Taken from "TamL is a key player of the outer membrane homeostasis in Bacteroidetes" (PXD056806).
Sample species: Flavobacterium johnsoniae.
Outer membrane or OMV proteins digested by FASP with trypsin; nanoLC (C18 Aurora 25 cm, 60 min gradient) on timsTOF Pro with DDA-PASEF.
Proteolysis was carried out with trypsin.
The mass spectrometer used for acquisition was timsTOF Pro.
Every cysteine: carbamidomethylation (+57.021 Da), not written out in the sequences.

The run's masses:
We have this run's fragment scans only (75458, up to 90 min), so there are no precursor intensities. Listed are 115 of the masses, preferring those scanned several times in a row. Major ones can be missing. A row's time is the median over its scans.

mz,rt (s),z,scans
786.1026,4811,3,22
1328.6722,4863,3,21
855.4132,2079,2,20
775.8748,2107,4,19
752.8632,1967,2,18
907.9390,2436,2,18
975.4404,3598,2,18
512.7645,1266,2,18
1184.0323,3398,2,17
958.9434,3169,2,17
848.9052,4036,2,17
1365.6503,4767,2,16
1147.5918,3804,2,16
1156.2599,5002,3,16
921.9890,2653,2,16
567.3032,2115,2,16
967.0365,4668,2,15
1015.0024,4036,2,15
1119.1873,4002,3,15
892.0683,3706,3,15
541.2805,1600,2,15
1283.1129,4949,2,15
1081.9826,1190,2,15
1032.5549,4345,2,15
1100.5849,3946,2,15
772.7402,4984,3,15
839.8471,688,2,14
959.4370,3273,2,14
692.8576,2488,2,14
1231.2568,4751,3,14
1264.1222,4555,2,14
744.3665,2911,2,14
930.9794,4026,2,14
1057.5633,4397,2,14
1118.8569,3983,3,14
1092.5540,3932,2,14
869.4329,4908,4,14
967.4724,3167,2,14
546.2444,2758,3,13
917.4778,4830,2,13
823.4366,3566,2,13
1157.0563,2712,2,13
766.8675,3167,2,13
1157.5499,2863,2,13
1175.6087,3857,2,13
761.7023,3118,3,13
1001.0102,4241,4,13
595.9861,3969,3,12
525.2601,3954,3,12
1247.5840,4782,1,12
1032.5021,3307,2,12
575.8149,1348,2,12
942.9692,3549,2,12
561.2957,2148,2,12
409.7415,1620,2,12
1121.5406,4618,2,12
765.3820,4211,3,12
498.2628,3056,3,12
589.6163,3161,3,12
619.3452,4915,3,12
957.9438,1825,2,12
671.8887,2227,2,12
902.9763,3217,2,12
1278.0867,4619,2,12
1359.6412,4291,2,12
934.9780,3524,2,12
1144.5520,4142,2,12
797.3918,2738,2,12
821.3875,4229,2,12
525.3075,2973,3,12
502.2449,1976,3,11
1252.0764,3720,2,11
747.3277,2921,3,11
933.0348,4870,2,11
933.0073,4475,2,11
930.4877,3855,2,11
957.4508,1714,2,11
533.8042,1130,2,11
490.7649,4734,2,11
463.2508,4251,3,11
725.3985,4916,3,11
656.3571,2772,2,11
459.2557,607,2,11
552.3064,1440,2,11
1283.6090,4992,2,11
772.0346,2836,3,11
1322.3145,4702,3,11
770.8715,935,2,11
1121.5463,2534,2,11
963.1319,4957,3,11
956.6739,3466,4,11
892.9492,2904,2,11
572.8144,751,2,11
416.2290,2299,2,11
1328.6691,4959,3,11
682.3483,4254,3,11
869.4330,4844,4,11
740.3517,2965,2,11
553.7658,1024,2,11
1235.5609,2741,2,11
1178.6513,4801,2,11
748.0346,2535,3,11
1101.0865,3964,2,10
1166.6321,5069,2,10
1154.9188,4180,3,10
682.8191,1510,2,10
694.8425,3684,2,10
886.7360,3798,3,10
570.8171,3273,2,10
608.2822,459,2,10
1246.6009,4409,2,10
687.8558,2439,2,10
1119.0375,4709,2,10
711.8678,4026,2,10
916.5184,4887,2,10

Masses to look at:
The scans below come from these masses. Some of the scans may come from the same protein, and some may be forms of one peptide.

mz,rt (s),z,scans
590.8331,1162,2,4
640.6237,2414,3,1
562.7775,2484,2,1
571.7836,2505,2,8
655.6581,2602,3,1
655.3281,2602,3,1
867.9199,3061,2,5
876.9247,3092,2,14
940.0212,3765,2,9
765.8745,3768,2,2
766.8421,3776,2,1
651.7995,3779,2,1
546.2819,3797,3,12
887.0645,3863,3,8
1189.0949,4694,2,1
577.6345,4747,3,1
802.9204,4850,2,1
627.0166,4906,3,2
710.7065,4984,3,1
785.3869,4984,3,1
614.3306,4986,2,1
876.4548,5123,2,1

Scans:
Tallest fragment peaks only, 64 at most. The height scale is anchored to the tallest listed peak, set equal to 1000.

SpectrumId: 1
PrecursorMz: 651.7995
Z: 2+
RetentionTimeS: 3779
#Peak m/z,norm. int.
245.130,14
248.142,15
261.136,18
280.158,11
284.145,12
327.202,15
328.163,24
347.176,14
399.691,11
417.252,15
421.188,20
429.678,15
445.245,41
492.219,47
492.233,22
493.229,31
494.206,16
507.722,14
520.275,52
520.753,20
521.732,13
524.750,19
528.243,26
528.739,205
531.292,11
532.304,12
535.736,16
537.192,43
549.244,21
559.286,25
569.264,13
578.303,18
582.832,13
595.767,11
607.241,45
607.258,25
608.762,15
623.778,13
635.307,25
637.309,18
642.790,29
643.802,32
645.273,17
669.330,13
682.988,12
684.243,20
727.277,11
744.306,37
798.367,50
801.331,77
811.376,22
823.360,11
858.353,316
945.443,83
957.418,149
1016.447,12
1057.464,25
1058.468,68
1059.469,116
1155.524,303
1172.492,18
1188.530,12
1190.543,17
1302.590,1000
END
Plausible peptides:
- FPTVGGHDAMDR | very strong
Source protein: Outer membrane protein beta-barrel domain-containing protein (Fjoh_1311, A5FKD0)
Peak annotations: 245.130 = b2 | 328.163 = b3-H2O | 417.252 = a4 | 421.188 = y3 | 429.678 = y8^2+ | 445.245 = b4 | 492.219 = y4 | 531.292 = a6 | 559.286 = b6 | 569.264 = y11-H2O^2+ | 607.258 = y5 | 642.790 = parent-H2O^2+ | 727.277 = y6-NH3 | 744.306 = y6 | 801.331 = y7 | 811.376 = b8 | 858.353 = y8 | 957.418 = y9 | 1058.468 = y10 | 1155.524 = y11 | 1302.590 = parent

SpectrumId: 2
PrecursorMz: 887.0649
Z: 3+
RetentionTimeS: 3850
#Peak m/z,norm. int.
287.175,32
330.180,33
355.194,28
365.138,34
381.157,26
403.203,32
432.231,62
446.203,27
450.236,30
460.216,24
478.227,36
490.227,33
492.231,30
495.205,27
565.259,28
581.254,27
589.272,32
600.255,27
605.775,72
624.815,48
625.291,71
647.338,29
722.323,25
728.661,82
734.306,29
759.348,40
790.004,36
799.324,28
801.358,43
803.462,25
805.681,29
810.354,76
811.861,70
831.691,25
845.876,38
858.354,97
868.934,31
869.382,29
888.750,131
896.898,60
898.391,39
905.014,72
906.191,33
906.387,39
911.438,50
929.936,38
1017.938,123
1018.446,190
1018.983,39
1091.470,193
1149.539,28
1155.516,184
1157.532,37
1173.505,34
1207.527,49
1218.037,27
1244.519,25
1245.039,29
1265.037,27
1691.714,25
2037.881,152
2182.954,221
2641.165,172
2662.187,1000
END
Plausible peptides:
- LGGSYFN(+0.98)QTASTEFPTVGGHDAMDR | weak
- LGGSYFNQ(+0.98)TASTEFPTVGGHDAMDR | very weak
Source protein: Outer membrane protein beta-barrel domain-containing protein (Fjoh_1311, A5FKD0), if the peptide is right
Peak annotations (top candidate): 355.194 = PTVG internal | 450.236 = a5 | 460.216 = b5-H2O | 478.227 = b5 | 492.231 = y4 | 625.291 = b6 | 722.323 = b7-H2O | 801.358 = y15-H2O^2+ | 810.354 = y15^2+ | 845.876 = y16^2+ | 858.354 = y8 | 1017.938 = y19^2+ | 1018.446 = b20-NH3^2+ | 1091.470 = y20^2+ | 1155.516 = y11 | 1207.527 = y22-H2O^2+ | 1245.039 = y23^2+ | 1265.037 = y24-NH3^2+

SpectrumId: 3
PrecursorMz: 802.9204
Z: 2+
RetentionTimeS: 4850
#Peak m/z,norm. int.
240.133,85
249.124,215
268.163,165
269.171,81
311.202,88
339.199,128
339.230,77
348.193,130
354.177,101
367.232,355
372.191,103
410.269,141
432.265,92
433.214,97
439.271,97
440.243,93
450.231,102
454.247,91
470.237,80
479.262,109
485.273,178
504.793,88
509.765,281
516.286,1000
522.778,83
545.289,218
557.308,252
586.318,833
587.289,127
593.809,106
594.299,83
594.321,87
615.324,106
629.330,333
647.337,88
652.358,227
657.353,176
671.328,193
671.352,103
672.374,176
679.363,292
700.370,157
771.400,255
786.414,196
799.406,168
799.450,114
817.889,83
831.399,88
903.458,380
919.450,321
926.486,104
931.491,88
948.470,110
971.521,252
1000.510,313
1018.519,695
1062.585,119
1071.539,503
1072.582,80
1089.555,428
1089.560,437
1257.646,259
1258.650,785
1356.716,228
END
Plausible peptides:
- SVGQITAFDVAPAVVM | very strong
Source protein: Outer membrane protein beta-barrel domain-containing protein (Fjoh_1311, A5FKD0)
Peak annotations: 240.133 = APA internal | 249.124 = y2 | 268.163 = VAP internal | 348.193 = y3 | 354.177 = b4-H2O | 367.232 = PAVV internal | 372.191 = b4 | 485.273 = b5 | 516.286 = y5 | 586.318 = b6 | 657.353 = b7 | 786.414 = b8-H2O | 919.450 = b9 | 948.470 = y9 | 1000.510 = b10-H2O | 1018.519 = b10 | 1071.539 = b11-H2O | 1089.560 = b11 | 1257.646 = b13 | 1356.716 = b14

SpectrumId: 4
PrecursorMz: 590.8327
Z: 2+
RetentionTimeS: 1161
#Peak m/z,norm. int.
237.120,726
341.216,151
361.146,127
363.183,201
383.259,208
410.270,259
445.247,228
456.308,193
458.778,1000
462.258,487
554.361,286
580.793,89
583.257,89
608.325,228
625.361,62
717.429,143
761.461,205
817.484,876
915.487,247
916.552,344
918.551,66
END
Plausible peptides:
- TYVGGKLVSEK | strong
Source protein: Outer membrane protein beta-barrel domain-containing protein (Fjoh_1311, A5FKD0)
Peak annotations: 458.778 = y9^2+ | 462.258 = y4 | 817.484 = y8 | 916.552 = y9

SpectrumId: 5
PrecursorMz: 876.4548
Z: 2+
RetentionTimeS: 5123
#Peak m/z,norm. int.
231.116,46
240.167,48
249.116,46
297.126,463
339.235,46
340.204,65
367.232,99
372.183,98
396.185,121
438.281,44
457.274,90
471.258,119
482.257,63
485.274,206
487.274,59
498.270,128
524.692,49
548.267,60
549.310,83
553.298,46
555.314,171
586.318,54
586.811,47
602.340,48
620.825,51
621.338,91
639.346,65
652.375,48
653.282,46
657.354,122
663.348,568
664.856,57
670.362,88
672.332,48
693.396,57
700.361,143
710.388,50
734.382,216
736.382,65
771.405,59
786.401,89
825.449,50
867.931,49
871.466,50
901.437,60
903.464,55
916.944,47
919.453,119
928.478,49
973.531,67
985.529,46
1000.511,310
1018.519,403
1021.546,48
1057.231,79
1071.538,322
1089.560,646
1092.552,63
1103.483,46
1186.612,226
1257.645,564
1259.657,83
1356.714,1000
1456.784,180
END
Against scan 3, the neutral mass is about 147.07 Da heavier. The peaks in common include that scan's b5, b6, b7, b9, b10, b11, b13 and b14. Shifted by that mass: that scan's y5 to 663.348 (y6 here).
Plausible peptides:
- SVGQITAFDVAPAVVMF | very strong
Source protein: Outer membrane protein beta-barrel domain-containing protein (Fjoh_1311, A5FKD0)
Peak annotations: 231.116 = VM internal | 297.126 = y2 | 367.232 = PAVV internal | 372.183 = b4 | 457.274 = a5 | 485.274 = b5 | 498.270 = PAVVM internal | 586.318 = b6 | 639.346 = b7-H2O | 657.354 = b7 | 663.348 = y6 | 734.382 = y7 | 786.401 = b8-H2O | 867.931 = parent-NH3^2+ | 901.437 = b9-H2O | 919.453 = b9 | 1000.511 = b10-H2O | 1018.519 = b10 | 1071.538 = b11-H2O | 1089.560 = b11 | 1186.612 = b12 | 1257.645 = b13 | 1356.714 = b14

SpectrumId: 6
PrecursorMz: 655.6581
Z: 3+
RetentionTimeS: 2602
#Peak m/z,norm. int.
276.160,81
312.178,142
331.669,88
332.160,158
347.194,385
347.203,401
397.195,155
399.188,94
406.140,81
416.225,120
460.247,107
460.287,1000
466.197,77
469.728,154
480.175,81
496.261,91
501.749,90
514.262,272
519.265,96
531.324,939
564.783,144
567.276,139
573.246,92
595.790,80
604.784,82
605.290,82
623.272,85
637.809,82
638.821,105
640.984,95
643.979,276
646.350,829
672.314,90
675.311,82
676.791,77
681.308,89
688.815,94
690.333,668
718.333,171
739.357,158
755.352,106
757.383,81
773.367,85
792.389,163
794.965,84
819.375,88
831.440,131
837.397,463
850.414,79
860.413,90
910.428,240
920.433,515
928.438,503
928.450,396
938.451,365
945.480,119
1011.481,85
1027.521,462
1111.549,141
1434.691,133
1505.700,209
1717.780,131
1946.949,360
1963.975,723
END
Plausible peptides:
- TKETTEFTVN(-17.03)GQDALATR | moderate
- TKETTEFTVNGQ(-17.03)DALATR | very weak
Source protein: Outer membrane protein beta-barrel domain-containing protein (Fjoh_1311, A5FKD0), if the peptide is right
Peak annotations (top candidate): 347.203 = y3 | 416.225 = y8^2+ | 460.247 = b4 | 460.287 = y4 | 469.728 = b8^2+ | 514.262 = y10^2+ | 519.265 = b9^2+ | 531.324 = y5 | 564.783 = y11^2+ | 646.350 = y6 | 672.314 = b6-H2O | 690.333 = b6 | 757.383 = y7-NH3 | 819.375 = b7-H2O | 831.440 = y8 | 837.397 = b7 | 910.428 = y9-H2O | 920.433 = b8-H2O | 928.450 = y9 | 938.451 = b8 | 1027.521 = y10 | 1111.549 = y11-NH3 | 1505.700 = b14 | 1717.780 = y16-H2O

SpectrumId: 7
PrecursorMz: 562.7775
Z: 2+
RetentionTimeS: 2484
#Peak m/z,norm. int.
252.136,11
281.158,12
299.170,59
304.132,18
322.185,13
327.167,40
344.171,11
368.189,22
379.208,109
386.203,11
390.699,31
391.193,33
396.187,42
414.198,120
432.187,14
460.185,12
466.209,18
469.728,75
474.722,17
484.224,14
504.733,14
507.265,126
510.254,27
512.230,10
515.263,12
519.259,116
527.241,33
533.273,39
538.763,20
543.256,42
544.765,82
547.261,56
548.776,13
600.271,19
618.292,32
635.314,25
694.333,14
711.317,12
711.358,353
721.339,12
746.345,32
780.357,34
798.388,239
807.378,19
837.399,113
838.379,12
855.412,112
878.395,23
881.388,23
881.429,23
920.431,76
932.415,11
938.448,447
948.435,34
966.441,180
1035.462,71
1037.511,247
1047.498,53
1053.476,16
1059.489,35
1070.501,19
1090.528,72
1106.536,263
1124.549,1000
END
Plausible peptides:
- SVT(-18.01)GSFGQGFR | strong
Source protein: Outer membrane protein beta-barrel domain-containing protein (Fjoh_1311, A5FKD0)
Peak annotations: 252.136 = b3-H2O | 299.170 = a4 | 322.185 = y2 | 327.167 = b4 | 379.208 = y3 | 386.203 = a5 | 390.699 = y7-H2O^2+ | 396.187 = b5-H2O | 414.198 = b5 | 469.728 = y9^2+ | 507.265 = y4 | 510.254 = y10-H2O^2+ | 519.259 = y10^2+ | 543.256 = b6-H2O | 547.261 = y5-NH3 | 600.271 = b7-H2O | 618.292 = b7 | 694.333 = y6-NH3 | 711.358 = y6 | 746.345 = b8 | 798.388 = y7 | 837.399 = y8-H2O | 838.379 = y8-NH3 | 855.412 = y8 | 920.431 = y9-H2O | 932.415 = b10-H2O | 938.448 = y9 | 1037.511 = y10 | 1124.549 = parent

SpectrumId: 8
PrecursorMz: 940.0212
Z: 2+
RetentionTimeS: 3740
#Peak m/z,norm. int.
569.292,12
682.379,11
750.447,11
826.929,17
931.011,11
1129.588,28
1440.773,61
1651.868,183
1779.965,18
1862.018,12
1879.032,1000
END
Plausible peptides:
- VKPNPTIGFTAALGTTYK | strong
Source protein: Outer membrane protein beta-barrel domain-containing protein (Fjoh_1311, A5FKD0)
Peak annotations: 569.292 = y5 | 682.379 = y6 | 750.447 = b7 | 931.011 = parent-H2O^2+ | 1129.588 = y11 | 1440.773 = y14 | 1651.868 = y16 | 1779.965 = y17 | 1879.032 = parent

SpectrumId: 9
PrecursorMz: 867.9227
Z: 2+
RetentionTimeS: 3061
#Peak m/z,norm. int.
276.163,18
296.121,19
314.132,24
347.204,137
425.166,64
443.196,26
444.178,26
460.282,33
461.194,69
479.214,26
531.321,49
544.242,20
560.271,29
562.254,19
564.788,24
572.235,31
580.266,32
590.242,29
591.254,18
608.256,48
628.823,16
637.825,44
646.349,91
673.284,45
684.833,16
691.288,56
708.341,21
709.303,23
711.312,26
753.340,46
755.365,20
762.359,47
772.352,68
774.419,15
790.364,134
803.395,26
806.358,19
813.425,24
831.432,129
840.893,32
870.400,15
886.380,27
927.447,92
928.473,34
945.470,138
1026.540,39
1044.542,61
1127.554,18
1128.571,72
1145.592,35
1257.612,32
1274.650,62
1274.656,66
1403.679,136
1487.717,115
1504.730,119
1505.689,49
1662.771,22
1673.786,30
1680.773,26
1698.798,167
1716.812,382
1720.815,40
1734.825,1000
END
Plausible peptides:
- ETTEFT(-18.01)VNGQDALATR | weak
- ETTE(-18.01)FTVNGQDALATR | very weak
- ETT(-18.01)EFTVNGQDALATR | very weak
Source protein: Outer membrane protein beta-barrel domain-containing protein (Fjoh_1311, A5FKD0), if the peptide is right
Peak annotations (top candidate): 276.163 = y2 | 314.132 = b3-H2O | 347.204 = y3 | 460.282 = y4 | 461.194 = b4 | 479.214 = TTEF internal | 531.321 = y5 | 590.242 = b5-H2O | 608.256 = b5 | 628.823 = y12-H2O^2+ | 637.825 = y12^2+ | 646.349 = y6 | 673.284 = b6-H2O | 691.288 = b6 | 772.352 = b7-H2O | 774.419 = y7 | 790.364 = b7 | 803.395 = y15^2+ | 813.425 = y8-H2O | 831.432 = y8 | 886.380 = b8-H2O | 927.447 = y9-H2O | 945.470 = y9 | 1026.540 = y10-H2O | 1044.542 = y10 | 1257.612 = y12-NH3 | 1274.650 = y12 | 1403.679 = y13 | 1487.717 = y14-NH3 | 1504.730 = y14 | 1734.825 = parent

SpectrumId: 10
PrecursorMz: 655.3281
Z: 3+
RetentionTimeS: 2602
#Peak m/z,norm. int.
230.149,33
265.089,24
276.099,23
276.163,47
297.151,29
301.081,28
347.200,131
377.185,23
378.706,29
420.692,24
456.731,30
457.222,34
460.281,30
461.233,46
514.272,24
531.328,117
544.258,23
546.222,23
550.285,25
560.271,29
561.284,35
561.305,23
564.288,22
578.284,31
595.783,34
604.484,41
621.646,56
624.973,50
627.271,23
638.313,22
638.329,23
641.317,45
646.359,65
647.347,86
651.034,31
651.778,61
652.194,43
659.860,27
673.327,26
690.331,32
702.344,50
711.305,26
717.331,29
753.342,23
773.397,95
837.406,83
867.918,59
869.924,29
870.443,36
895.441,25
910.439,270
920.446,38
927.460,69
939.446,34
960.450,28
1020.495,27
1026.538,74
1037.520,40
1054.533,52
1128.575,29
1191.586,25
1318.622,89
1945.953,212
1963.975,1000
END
Plausible peptides: no peptide assigned

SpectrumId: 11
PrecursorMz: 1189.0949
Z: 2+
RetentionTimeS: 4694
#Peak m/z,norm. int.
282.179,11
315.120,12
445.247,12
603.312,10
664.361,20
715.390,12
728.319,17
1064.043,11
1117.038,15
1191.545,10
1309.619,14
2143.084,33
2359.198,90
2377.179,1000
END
Plausible peptides:
- YAPIAFSPTGTPTAFGNVHSVDK | weak
Source protein: Outer membrane protein beta-barrel domain-containing protein (Fjoh_1311, A5FKD0), if the peptide is right
Peak annotations: 445.247 = b4 | 2143.084 = y21 | 2377.179 = parent

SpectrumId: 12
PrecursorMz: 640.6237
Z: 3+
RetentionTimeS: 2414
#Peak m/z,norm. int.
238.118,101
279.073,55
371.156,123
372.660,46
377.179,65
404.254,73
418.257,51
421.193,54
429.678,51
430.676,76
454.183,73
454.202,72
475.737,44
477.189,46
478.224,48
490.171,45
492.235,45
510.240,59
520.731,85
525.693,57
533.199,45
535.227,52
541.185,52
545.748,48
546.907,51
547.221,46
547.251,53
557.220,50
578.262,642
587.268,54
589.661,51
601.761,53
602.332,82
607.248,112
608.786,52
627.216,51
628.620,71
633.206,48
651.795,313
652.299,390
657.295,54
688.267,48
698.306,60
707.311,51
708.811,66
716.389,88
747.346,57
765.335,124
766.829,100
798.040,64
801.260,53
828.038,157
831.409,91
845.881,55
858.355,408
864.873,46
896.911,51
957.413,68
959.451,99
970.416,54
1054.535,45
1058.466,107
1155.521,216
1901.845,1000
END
Compared with scan 1, the neutral mass is about 617.26 Da heavier. Recurring here: that scan's y3, y5, y8, y8^2+, y9, y10 and y11.
Plausible peptides:
- QTASTEFPTVGGHDAMDR | very strong
Source protein: Outer membrane protein beta-barrel domain-containing protein (Fjoh_1311, A5FKD0)
Peak annotations: 371.156 = b4-NH3 | 372.660 = y6^2+ | 421.193 = y3 | 429.678 = y8^2+ | 520.731 = y10-H2O^2+ | 578.262 = y11^2+ | 607.248 = y5 | 651.795 = y12^2+ | 652.299 = y12^2+ isotope | 707.311 = y13-H2O^2+ | 765.335 = b7 | 766.829 = y14^2+ | 845.881 = y16^2+ | 858.355 = y8 | 864.873 = b17-NH3^2+ | 957.413 = y9 | 1058.466 = y10 | 1155.521 = y11

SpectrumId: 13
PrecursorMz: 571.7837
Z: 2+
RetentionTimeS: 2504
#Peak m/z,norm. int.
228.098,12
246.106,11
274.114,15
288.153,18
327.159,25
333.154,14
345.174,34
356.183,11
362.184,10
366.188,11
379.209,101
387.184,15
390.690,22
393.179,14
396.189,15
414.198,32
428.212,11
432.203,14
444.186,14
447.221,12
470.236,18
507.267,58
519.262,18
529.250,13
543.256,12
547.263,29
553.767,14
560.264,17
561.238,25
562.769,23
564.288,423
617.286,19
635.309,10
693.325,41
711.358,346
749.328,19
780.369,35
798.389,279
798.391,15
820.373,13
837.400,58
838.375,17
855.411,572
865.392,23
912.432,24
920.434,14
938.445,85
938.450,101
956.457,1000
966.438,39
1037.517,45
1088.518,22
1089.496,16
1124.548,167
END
Compared with scan 7, this peptide measures about 18.01 Da heavier. Recurring here: scan 7's y3, y4, y6, y7 and y8. Moved by the same mass: scan 7's b4 to 345.174, y9 to 956.457.
Plausible peptides:
- SVTGSFGQGFR | very strong
Source protein: Outer membrane protein beta-barrel domain-containing protein (Fjoh_1311, A5FKD0)
Peak annotations: 228.098 = TGS-H2O internal | 246.106 = TGS internal | 288.153 = b3 | 333.154 = FGQ internal | 345.174 = b4 | 356.183 = y6^2+ | 362.184 = y3-NH3 | 379.209 = y3 | 390.690 = y7-H2O^2+ | 393.179 = TGSF internal | 414.198 = b5-H2O | 428.212 = y8^2+ | 507.267 = y4 | 519.262 = y10-H2O^2+ | 547.263 = y5-NH3 | 564.288 = y5 | 711.358 = y6 | 798.389 = y7 | 837.400 = y8-H2O | 855.411 = y8 | 938.450 = y9-H2O | 956.457 = y9 | 1037.517 = y10-H2O

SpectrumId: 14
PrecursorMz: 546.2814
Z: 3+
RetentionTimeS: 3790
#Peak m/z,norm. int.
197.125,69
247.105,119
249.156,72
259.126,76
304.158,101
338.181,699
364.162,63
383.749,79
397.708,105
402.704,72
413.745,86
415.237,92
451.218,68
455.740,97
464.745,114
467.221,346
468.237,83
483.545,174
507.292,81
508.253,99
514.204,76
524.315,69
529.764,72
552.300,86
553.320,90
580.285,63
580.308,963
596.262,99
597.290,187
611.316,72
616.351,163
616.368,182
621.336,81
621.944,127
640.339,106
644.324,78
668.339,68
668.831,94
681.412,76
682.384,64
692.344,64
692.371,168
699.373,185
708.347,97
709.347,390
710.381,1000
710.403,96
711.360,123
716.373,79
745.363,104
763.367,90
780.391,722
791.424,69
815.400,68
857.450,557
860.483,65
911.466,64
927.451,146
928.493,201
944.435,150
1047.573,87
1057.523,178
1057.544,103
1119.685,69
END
Plausible peptides:
- LTSHLSAFAELEYR | very strong
Source protein: Outer membrane protein beta-barrel domain-containing protein (Fjoh_1311, A5FKD0)
Peak annotations: 197.125 = b2-H2O | 338.181 = y2 | 455.740 = b9-H2O^2+ | 464.745 = b9^2+ | 467.221 = y3 | 580.308 = y4 | 621.336 = b6-H2O | 668.339 = y11^2+ | 682.384 = a7 | 692.371 = b7-H2O | 709.347 = y5 | 710.381 = b7 | 763.367 = y6-NH3 | 780.391 = y6 | 857.450 = b8 | 927.451 = y7 | 928.493 = b9 | 1057.523 = b10

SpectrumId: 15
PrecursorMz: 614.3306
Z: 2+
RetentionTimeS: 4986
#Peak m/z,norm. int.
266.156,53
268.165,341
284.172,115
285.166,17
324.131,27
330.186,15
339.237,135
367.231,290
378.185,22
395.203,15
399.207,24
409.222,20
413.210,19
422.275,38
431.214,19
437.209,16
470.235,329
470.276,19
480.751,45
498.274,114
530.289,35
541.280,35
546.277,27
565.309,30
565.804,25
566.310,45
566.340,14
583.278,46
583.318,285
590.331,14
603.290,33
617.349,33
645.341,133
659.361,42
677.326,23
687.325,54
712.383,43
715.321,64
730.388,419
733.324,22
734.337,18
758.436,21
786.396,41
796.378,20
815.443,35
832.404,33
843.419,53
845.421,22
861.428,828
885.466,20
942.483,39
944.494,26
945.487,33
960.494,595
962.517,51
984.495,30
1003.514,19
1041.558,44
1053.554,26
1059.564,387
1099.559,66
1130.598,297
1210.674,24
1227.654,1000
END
Plausible peptides:
- PAVVMFLGEHK | very strong
Source protein: Outer membrane protein beta-barrel domain-containing protein (Fjoh_1311, A5FKD0)
Peak annotations: 268.165 = b3 | 284.172 = y2 | 324.131 = GEH internal | 330.186 = VVM internal | 339.237 = a4 | 367.231 = b4 | 378.185 = VMF internal | 395.203 = y3-H2O | 413.210 = y3 | 431.214 = y7^2+ | 470.235 = y4 | 470.276 = a5 | 480.751 = y8^2+ | 498.274 = b5 | 530.289 = y9^2+ | 541.280 = b10^2+ | 565.309 = y5-H2O | 565.804 = y10^2+ | 583.318 = y5 | 617.349 = a6 | 645.341 = b6 | 712.383 = y6-H2O | 730.388 = y6 | 758.436 = b7 | 815.443 = b8 | 843.419 = y7-H2O | 861.428 = y7 | 942.483 = y8-H2O | 944.494 = b9 | 960.494 = y8 | 1041.558 = y9-H2O | 1059.564 = y9 | 1130.598 = y10 | 1227.654 = parent

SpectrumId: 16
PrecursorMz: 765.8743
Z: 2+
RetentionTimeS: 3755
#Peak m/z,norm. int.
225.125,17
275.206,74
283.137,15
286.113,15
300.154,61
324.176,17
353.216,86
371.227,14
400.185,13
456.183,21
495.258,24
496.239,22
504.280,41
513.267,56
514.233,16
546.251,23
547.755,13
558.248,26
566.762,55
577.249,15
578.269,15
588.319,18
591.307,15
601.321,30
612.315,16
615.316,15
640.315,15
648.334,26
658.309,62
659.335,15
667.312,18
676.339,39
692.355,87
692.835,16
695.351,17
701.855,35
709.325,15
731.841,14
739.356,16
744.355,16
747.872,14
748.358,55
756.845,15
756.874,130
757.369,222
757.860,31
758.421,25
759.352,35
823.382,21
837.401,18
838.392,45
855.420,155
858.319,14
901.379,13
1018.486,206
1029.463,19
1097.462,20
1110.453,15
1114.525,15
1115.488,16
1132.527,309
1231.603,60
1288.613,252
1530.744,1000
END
Plausible peptides:
- ELGVNYYTSNDKK | very strong
Source protein: Outer membrane protein beta-barrel domain-containing protein (Fjoh_1311, A5FKD0)
Peak annotations: 225.125 = b2-H2O | 275.206 = y2 | 300.154 = b3 | 495.258 = b5-H2O | 496.239 = b5-NH3 | 504.280 = y4 | 513.267 = b5 | 558.248 = y9-NH3^2+ | 566.762 = y9^2+ | 591.307 = y5 | 648.334 = a6 | 658.309 = b6-H2O | 676.339 = b6 | 692.355 = y6 | 692.835 = b12^2+ | 756.874 = parent-H2O^2+ | 757.369 = parent-NH3^2+ | 837.401 = y7-H2O | 838.392 = y7-NH3 | 855.420 = y7 | 1018.486 = y8 | 1114.525 = y9-H2O | 1115.488 = y9-NH3 | 1132.527 = y9 | 1231.603 = y10 | 1288.613 = y11 | 1530.744 = parent

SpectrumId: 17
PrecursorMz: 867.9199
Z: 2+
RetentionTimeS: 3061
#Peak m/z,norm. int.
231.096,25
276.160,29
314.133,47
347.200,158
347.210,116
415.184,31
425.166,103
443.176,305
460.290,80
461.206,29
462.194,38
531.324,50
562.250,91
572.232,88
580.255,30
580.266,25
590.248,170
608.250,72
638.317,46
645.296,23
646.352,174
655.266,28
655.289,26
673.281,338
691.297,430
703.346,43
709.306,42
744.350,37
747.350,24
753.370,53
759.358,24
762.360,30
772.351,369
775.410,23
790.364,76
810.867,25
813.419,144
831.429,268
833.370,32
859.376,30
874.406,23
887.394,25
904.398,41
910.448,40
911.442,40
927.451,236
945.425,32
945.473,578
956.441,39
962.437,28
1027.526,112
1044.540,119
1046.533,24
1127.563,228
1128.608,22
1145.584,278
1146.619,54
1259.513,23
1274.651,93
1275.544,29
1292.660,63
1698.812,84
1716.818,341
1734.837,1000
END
Plausible peptides:
- ETT(-18.01)EFTVNGQDALATR | weak
- ETTE(-18.01)FTVNGQDALATR | very weak
Source protein: Outer membrane protein beta-barrel domain-containing protein (Fjoh_1311, A5FKD0)
Peak annotations (top candidate): 231.096 = b2 | 314.133 = b3 | 347.200 = y3 | 415.184 = a4 | 425.166 = b4-H2O | 443.176 = b4 | 460.290 = y4 | 531.324 = y5 | 562.250 = a5 | 572.232 = b5-H2O | 590.248 = b5 | 638.317 = y12-NH3^2+ | 646.352 = y6 | 673.281 = b6-H2O | 691.297 = b6 | 744.350 = y14-NH3^2+ | 762.360 = a7 | 772.351 = b7-H2O | 790.364 = b7 | 813.419 = y8-H2O | 831.429 = y8 | 904.398 = b8 | 927.451 = y9-H2O | 945.473 = y9 | 1027.526 = y10-NH3 | 1044.540 = y10 | 1127.563 = y11-H2O | 1145.584 = y11 | 1274.651 = y12-H2O | 1275.544 = b12 | 1292.660 = y12

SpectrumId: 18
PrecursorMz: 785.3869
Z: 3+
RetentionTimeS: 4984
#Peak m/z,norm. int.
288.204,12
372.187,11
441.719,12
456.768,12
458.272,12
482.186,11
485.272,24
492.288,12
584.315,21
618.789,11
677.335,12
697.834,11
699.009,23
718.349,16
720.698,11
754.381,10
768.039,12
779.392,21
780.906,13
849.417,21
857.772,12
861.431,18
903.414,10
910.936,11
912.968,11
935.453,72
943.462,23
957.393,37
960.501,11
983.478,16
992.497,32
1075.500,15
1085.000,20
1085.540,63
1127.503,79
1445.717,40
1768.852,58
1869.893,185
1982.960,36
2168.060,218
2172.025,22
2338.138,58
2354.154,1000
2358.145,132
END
Plausible peptides:
- SVGQITAFDVAPAVVMFLGEHK with a calcium ion in place of two protons (+37.947 Da); the site is not settled | weak
Source protein: Outer membrane protein beta-barrel domain-containing protein (Fjoh_1311, A5FKD0), if the peptide is right
Peak annotations: 372.187 = b4 | 485.272 = b5 | 779.392 = parent-H2O^3+ | 849.417 = y15^2+ | 861.431 = y7 | 935.453 = y17^2+ | 943.462 = y8-NH3 | 957.393 = b9 | 960.501 = y8 | 983.478 = y18-NH3^2+ | 1127.503 = b11 | 1768.852 = y16 | 1869.893 = y17 | 1982.960 = y18 | 2168.060 = y20 | 2354.154 = parent

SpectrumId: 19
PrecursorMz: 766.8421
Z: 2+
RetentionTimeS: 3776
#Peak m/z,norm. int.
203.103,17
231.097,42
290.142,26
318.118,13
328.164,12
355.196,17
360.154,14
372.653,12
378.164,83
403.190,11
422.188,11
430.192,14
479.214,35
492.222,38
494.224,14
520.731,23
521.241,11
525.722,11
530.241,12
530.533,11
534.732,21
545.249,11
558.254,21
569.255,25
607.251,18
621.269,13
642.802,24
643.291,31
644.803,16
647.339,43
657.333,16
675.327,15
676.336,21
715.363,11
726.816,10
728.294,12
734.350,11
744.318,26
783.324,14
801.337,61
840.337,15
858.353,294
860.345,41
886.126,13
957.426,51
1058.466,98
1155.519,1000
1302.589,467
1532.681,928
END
Compared with scan 1, this peptide measures about 230.09 Da heavier. Shared peaks include scan 1's y4, y5, y6, y7, y8, y9, y10 and y11. Shifted by that mass: scan 1's b4 to 675.327 (b6 here).
Plausible peptides:
- TEFPTVGGHDAMDR | very strong
Source protein: Outer membrane protein beta-barrel domain-containing protein (Fjoh_1311, A5FKD0)
Peak annotations: 203.103 = a2 | 231.097 = b2 | 290.142 = y2 | 355.196 = PTVG internal | 360.154 = b3-H2O | 378.164 = b3 | 479.214 = y9^2+ | 492.222 = y4 | 520.731 = y10-H2O^2+ | 521.241 = b10^2+ | 558.254 = b5-H2O | 569.255 = y11-H2O^2+ | 607.251 = y5 | 642.802 = y12-H2O^2+ | 643.291 = y12-NH3^2+ | 647.339 = a6 | 657.333 = b6-H2O | 675.327 = b6 | 744.318 = y6 | 783.324 = y7-H2O | 801.337 = y7 | 840.337 = y8-H2O | 858.353 = y8 | 957.426 = y9 | 1058.466 = y10 | 1155.519 = y11 | 1302.589 = y12 | 1532.681 = parent

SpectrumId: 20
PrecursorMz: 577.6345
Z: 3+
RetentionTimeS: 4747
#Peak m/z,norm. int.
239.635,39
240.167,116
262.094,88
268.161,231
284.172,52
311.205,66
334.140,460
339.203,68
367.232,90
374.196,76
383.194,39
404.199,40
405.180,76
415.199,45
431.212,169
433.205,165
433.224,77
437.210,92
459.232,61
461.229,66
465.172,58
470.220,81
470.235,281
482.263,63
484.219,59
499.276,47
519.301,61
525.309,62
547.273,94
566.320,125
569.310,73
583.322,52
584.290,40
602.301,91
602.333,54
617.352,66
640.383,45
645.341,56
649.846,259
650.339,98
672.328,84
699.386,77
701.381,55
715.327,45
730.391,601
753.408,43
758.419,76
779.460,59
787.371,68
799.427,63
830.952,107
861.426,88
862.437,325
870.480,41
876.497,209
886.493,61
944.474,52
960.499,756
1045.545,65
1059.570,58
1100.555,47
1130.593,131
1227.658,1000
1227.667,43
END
Against scan 15, this peptide measures about 503.24 Da heavier. Shared peaks include scan 15's y4, y5, y6, y7, y7^2+, y8, y9 and y10. Moved by the same mass: scan 15's b4 to 870.480 (b9 here).
Plausible peptides:
- AFDVAPAVVMFLGEHK | very strong
Source protein: Outer membrane protein beta-barrel domain-containing protein (Fjoh_1311, A5FKD0)
Peak annotations: 284.172 = y2 | 334.140 = b3 | 339.203 = VAPA internal | 367.232 = PAVV internal | 383.194 = DVAP internal | 415.199 = b4-H2O | 431.212 = y7^2+ | 433.205 = b4 | 470.235 = y4 | 583.322 = y5 | 645.341 = PAVVMF internal | 649.846 = y12^2+ | 672.328 = b7 | 699.386 = y13^2+ | 730.391 = y6 | 753.408 = b8-H2O | 861.426 = y7 | 870.480 = b9 | 960.499 = y8 | 1059.570 = y9 | 1130.593 = y10 | 1227.658 = y11

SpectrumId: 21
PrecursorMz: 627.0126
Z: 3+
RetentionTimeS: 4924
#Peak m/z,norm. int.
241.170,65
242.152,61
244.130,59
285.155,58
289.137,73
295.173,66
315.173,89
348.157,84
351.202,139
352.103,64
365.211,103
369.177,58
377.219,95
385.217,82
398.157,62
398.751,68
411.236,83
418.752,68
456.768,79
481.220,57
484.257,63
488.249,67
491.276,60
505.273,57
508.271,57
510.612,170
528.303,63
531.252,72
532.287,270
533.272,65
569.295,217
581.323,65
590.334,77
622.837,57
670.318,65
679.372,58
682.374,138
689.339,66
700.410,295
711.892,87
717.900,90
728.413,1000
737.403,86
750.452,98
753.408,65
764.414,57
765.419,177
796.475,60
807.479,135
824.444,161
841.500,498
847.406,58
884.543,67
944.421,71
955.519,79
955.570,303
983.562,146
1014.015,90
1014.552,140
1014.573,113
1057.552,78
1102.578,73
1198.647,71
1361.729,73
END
The same neutral mass as scan 8, at another charge, but 20 min later. Shared peaks include that scan's b7, y5 and y6.
Plausible peptides:
- VKPNPTIGFTAALGTTYK | strong
Source protein: Outer membrane protein beta-barrel domain-containing protein (Fjoh_1311, A5FKD0)
Peak annotations: 285.155 = y5^2+ | 528.303 = b10^2+ | 569.295 = y5 | 590.334 = b12-H2O^2+ | 682.374 = y6 | 711.892 = y14-H2O^2+ | 750.452 = b7 | 753.408 = y7 | 807.479 = b8 | 824.444 = y8

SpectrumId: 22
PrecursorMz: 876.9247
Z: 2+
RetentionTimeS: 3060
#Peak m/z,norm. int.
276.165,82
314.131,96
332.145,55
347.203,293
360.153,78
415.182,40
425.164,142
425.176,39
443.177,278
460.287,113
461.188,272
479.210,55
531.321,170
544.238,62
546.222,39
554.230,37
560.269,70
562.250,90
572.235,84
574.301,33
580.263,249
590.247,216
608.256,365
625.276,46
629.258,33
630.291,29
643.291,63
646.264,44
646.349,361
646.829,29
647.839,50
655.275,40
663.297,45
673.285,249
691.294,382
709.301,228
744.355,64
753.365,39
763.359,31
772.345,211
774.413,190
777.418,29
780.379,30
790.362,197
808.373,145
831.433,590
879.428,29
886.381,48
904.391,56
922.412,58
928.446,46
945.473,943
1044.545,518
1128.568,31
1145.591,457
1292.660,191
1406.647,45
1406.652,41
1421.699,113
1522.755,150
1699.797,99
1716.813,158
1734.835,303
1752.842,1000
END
Plausible peptides:
- ETTEFTVNGQDALATR | very strong
Source protein: Outer membrane protein beta-barrel domain-containing protein (Fjoh_1311, A5FKD0)
Peak annotations: 276.165 = y2 | 314.131 = b3-H2O | 332.145 = b3 | 347.203 = y3 | 443.177 = b4-H2O | 460.287 = y4 | 461.188 = b4 | 479.210 = TTEF internal | 531.321 = y5 | 580.263 = a5 | 590.247 = b5-H2O | 608.256 = b5 | 646.349 = y6 | 646.829 = y12^2+ | 691.294 = b6-H2O | 709.301 = b6 | 753.365 = y14-NH3^2+ | 774.413 = y7 | 780.379 = a7 | 790.362 = b7-H2O | 808.373 = b7 | 831.433 = y8 | 904.391 = b8-H2O | 922.412 = b8 | 928.446 = y9-NH3 | 945.473 = y9 | 1044.545 = y10 | 1128.568 = y11-NH3 | 1145.591 = y11 | 1292.660 = y12 | 1406.647 = b13 | 1421.699 = y13 | 1522.755 = y14 | 1752.842 = parent

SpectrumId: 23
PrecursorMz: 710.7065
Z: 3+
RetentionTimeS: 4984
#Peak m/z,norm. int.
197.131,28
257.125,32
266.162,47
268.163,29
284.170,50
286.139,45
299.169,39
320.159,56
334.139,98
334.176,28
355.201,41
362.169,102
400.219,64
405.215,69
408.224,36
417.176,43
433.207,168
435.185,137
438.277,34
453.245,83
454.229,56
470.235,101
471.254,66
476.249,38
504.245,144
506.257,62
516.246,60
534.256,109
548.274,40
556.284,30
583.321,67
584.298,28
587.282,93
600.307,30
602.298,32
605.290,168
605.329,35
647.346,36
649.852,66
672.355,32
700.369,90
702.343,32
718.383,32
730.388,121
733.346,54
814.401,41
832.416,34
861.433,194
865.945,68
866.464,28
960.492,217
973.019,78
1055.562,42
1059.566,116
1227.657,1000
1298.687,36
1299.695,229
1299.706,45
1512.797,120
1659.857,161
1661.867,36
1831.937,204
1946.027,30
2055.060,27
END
Relative to scan 20, the neutral mass is about 399.22 Da heavier. Shared peaks include that scan's y4, y5, y6, y7, y8, y9, y11 and y12^2+. Shifted by that mass: that scan's b3 to 733.346 (b7 here), b4 to 832.416 (b8 here).
Plausible peptides:
- GQITAFDVAPAVVMFLGEHK | very strong
Source protein: Outer membrane protein beta-barrel domain-containing protein (Fjoh_1311, A5FKD0)
Peak annotations: 266.162 = y2-H2O | 268.163 = VAP internal | 284.170 = y2 | 286.139 = DVA internal | 299.169 = b3 | 320.159 = TAF internal | 334.139 = AFD internal | 362.169 = FDV internal | 400.219 = b4 | 433.207 = AFDV internal | 435.185 = TAFD internal | 453.245 = b5-H2O | 454.229 = b5-NH3 | 470.235 = y4 | 471.254 = b5 | 583.321 = y5 | 600.307 = b6-H2O | 605.329 = y11-H2O^2+ | 649.852 = y12^2+ | 730.388 = y6 | 733.346 = b7 | 814.401 = b8-H2O | 832.416 = b8 | 861.433 = y7 | 865.945 = y16^2+ | 960.492 = y8 | 973.019 = y18^2+ | 1059.566 = y9 | 1227.657 = y11 | 1298.687 = y12 | 1512.797 = y14 | 1659.857 = y15 | 1831.937 = y17 | 2055.060 = y19-H2O

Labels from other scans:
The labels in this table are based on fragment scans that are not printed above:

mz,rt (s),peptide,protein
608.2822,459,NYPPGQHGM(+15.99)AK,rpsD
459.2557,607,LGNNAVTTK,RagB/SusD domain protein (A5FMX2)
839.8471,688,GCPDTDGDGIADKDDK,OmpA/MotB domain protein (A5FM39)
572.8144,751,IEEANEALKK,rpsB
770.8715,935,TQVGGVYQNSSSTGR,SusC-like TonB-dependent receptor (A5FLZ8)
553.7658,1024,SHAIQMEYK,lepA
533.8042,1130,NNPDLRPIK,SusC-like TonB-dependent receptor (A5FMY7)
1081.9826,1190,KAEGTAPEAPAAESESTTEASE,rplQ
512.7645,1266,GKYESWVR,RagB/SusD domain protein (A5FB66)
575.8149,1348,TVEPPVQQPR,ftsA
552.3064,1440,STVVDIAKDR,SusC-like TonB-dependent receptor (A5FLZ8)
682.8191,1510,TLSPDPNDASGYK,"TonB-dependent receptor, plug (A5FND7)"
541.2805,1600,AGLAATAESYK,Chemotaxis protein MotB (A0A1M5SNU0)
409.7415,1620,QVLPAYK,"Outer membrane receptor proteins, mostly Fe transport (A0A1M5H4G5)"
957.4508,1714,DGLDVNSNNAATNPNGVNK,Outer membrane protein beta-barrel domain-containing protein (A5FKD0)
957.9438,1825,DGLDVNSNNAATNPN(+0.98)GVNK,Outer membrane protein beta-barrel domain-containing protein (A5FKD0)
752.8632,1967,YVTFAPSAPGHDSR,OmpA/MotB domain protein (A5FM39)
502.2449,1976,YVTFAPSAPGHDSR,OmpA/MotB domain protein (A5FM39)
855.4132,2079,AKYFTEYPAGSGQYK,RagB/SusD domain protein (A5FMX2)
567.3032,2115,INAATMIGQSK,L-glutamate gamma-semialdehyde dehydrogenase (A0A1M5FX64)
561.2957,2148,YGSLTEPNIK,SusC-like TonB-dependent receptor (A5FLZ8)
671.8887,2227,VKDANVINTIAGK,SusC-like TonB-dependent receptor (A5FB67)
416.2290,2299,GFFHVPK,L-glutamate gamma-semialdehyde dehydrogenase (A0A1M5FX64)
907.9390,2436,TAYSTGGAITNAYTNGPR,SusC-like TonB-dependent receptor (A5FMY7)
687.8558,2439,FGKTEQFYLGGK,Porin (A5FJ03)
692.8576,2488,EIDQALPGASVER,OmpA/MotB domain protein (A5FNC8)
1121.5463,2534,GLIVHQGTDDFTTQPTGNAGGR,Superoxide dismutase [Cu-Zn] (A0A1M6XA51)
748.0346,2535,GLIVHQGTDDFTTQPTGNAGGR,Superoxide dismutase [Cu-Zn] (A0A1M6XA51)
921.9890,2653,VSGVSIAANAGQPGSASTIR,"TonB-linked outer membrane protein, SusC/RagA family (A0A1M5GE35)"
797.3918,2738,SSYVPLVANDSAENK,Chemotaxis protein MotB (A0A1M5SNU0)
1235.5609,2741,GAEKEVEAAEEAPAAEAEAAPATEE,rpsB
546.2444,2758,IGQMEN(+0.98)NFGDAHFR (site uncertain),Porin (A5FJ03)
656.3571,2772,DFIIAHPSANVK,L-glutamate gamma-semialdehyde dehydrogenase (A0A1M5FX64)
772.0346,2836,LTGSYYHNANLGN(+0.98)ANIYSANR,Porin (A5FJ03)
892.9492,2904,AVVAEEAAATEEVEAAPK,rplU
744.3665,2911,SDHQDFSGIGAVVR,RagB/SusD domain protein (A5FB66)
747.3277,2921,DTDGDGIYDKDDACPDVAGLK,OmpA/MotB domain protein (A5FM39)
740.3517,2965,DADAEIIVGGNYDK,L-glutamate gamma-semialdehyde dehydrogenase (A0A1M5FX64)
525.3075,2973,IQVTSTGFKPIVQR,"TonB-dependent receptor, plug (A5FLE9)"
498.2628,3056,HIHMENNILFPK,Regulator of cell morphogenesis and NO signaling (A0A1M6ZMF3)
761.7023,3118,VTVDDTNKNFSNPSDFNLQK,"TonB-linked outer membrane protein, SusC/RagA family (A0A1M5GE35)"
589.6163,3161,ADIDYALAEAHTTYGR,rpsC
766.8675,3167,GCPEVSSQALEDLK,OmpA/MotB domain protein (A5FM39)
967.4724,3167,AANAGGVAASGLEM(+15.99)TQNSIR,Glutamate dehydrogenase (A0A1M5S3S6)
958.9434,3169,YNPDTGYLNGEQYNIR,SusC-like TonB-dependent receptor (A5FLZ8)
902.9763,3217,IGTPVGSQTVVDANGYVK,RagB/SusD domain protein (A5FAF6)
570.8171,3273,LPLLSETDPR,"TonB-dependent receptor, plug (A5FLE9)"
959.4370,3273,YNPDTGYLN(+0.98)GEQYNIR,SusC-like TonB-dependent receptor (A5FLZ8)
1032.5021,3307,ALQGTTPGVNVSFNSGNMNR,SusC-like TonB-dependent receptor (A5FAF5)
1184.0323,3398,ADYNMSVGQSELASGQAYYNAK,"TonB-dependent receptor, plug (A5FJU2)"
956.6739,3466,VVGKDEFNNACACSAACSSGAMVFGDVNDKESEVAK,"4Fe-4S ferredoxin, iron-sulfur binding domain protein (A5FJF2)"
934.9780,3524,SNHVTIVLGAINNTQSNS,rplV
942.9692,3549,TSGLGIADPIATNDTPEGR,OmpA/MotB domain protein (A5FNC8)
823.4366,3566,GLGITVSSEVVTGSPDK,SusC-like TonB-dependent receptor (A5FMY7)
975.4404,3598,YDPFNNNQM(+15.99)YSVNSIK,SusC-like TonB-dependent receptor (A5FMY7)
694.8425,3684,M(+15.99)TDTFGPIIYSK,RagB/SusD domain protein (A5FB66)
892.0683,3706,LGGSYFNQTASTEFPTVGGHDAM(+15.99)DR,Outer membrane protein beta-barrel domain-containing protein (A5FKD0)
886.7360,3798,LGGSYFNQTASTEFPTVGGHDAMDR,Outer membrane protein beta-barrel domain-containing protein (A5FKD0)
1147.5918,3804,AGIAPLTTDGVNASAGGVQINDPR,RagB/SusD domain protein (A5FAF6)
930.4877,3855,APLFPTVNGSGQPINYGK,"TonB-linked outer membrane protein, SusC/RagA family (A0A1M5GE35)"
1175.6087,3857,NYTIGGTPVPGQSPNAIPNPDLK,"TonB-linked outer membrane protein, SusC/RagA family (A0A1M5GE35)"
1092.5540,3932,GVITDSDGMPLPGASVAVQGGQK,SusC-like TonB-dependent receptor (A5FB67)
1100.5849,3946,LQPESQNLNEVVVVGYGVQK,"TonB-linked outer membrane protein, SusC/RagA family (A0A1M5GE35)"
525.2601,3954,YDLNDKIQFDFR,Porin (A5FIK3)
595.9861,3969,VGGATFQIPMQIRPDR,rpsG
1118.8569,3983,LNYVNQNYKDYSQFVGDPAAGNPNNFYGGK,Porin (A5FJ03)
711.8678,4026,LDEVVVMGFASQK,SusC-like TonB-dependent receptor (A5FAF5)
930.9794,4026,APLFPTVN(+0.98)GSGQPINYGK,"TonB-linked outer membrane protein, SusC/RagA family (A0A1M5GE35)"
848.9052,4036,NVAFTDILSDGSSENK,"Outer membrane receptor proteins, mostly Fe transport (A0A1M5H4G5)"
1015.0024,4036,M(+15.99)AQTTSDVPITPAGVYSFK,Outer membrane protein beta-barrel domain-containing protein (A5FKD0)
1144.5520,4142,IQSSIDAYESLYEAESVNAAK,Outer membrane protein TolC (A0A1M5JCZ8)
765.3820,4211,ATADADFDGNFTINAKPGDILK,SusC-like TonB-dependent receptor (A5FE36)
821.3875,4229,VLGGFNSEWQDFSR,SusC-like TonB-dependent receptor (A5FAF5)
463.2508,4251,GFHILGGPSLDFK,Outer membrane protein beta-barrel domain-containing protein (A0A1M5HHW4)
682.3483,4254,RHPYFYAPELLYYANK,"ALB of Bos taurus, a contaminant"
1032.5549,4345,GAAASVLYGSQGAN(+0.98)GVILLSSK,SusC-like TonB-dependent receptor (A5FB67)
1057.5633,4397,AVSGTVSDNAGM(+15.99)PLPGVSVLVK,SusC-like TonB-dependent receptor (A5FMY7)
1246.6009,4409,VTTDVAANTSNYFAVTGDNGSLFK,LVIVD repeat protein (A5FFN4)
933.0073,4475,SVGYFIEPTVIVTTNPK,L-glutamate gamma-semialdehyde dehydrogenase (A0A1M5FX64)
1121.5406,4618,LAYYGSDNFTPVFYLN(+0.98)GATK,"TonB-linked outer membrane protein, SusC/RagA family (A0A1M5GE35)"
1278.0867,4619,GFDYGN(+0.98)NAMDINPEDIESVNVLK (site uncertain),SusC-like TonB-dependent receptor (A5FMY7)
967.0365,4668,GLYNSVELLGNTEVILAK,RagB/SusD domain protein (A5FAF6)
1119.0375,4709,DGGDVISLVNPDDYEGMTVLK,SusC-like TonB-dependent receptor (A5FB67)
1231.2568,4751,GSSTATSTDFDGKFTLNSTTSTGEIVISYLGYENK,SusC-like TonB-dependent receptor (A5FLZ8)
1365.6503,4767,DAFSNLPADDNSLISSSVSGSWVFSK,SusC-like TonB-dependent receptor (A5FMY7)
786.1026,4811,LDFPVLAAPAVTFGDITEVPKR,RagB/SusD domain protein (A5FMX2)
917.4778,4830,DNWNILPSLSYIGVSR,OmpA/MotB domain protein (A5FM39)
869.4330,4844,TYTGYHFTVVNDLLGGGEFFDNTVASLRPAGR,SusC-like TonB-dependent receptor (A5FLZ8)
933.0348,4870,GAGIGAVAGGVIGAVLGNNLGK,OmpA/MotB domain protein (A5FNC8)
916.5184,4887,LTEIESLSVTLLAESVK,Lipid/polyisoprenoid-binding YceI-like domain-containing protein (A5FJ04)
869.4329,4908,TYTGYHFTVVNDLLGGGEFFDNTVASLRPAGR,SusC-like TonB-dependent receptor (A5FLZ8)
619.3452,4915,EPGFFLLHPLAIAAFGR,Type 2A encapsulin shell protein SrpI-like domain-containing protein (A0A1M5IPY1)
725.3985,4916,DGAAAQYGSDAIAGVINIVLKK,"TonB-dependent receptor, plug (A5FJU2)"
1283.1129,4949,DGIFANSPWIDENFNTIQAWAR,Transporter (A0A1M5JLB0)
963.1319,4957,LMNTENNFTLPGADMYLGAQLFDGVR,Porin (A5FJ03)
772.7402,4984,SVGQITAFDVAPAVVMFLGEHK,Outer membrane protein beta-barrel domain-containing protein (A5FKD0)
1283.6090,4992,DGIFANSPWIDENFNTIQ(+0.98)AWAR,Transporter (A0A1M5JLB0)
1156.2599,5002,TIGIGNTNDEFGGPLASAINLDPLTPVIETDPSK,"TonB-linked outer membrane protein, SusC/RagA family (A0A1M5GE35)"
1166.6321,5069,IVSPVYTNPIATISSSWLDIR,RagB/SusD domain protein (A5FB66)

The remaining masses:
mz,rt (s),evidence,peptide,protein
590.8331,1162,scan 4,TYVGGKLVSEK,Outer membrane protein beta-barrel domain-containing protein (A5FKD0)
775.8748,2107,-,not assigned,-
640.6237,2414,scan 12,QTASTEFPTVGGHDAMDR,Outer membrane protein beta-barrel domain-containing protein (A5FKD0)
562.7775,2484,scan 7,SVT(-18.01)GSFGQGFR,Outer membrane protein beta-barrel domain-containing protein (A5FKD0)
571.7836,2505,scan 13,SVTGSFGQGFR,Outer membrane protein beta-barrel domain-containing protein (A5FKD0)
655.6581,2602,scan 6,TKETTEFTVN(-17.03)GQDALATR (uncertain),"Outer membrane protein beta-barrel domain-containing protein (A5FKD0), if the peptide is right"
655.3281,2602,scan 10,not assigned,-
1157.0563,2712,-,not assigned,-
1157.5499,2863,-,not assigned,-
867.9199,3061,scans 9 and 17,ETT(-18.01)EFTVNGQDALATR (site uncertain),Outer membrane protein beta-barrel domain-containing protein (A5FKD0)
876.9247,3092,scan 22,ETTEFTVNGQDALATR,Outer membrane protein beta-barrel domain-containing protein (A5FKD0)
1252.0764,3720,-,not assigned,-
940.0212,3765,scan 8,VKPNPTIGFTAALGTTYK,Outer membrane protein beta-barrel domain-containing protein (A5FKD0)
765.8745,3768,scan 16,ELGVNYYTSNDKK,Outer membrane protein beta-barrel domain-containing protein (A5FKD0)
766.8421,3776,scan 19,TEFPTVGGHDAMDR,Outer membrane protein beta-barrel domain-containing protein (A5FKD0)
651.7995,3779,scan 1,FPTVGGHDAMDR,Outer membrane protein beta-barrel domain-containing protein (A5FKD0)
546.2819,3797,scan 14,LTSHLSAFAELEYR,Outer membrane protein beta-barrel domain-containing protein (A5FKD0)
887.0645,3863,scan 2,LGGSYFN(+0.98)QTASTEFPTVGGHDAMDR (only a guess),"Outer membrane protein beta-barrel domain-containing protein (A5FKD0), if the peptide is right"
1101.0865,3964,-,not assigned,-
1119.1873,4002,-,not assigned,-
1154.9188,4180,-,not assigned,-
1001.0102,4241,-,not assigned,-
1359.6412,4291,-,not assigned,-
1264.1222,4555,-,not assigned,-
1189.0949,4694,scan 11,YAPIAFSPTGTPTAFGNVHSVDK (uncertain),"Outer membrane protein beta-barrel domain-containing protein (A5FKD0), if the peptide is right"
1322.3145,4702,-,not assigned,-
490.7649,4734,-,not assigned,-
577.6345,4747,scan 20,AFDVAPAVVMFLGEHK,Outer membrane protein beta-barrel domain-containing protein (A5FKD0)
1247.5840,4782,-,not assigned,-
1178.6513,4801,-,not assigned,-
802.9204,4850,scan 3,SVGQITAFDVAPAVVM,Outer membrane protein beta-barrel domain-containing protein (A5FKD0)
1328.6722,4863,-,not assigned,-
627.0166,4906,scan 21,VKPNPTIGFTAALGTTYK,Outer membrane protein beta-barrel domain-containing protein (A5FKD0)
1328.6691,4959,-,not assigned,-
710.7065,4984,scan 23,GQITAFDVAPAVVMFLGEHK,Outer membrane protein beta-barrel domain-containing protein (A5FKD0)
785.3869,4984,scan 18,SVGQITAFDVAPAVVMFLGEHK with a calcium ion in place of two protons (+37.947 Da); the site is not settled (only a guess),"Outer membrane protein beta-barrel domain-containing protein (A5FKD0), if the peptide is right"
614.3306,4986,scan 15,PAVVMFLGEHK,Outer membrane protein beta-barrel domain-containing protein (A5FKD0)
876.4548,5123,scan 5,SVGQITAFDVAPAVVMF,Outer membrane protein beta-barrel domain-containing protein (A5FKD0)

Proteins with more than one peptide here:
- Scans 1, 3, 4, 5, 7, 8, 12, 13, 14, 15, 16, 17, 19, 20, 21, 22 and 23: 14 peptides of Outer membrane protein beta-barrel domain-containing protein (Fjoh_1311, A5FKD0). These scans cover residues 41-80, 96-108, 128-149, 197-228 and 238-253 of its 308 residues. Scans 2, 6, 9, 11 and 18 may belong here too.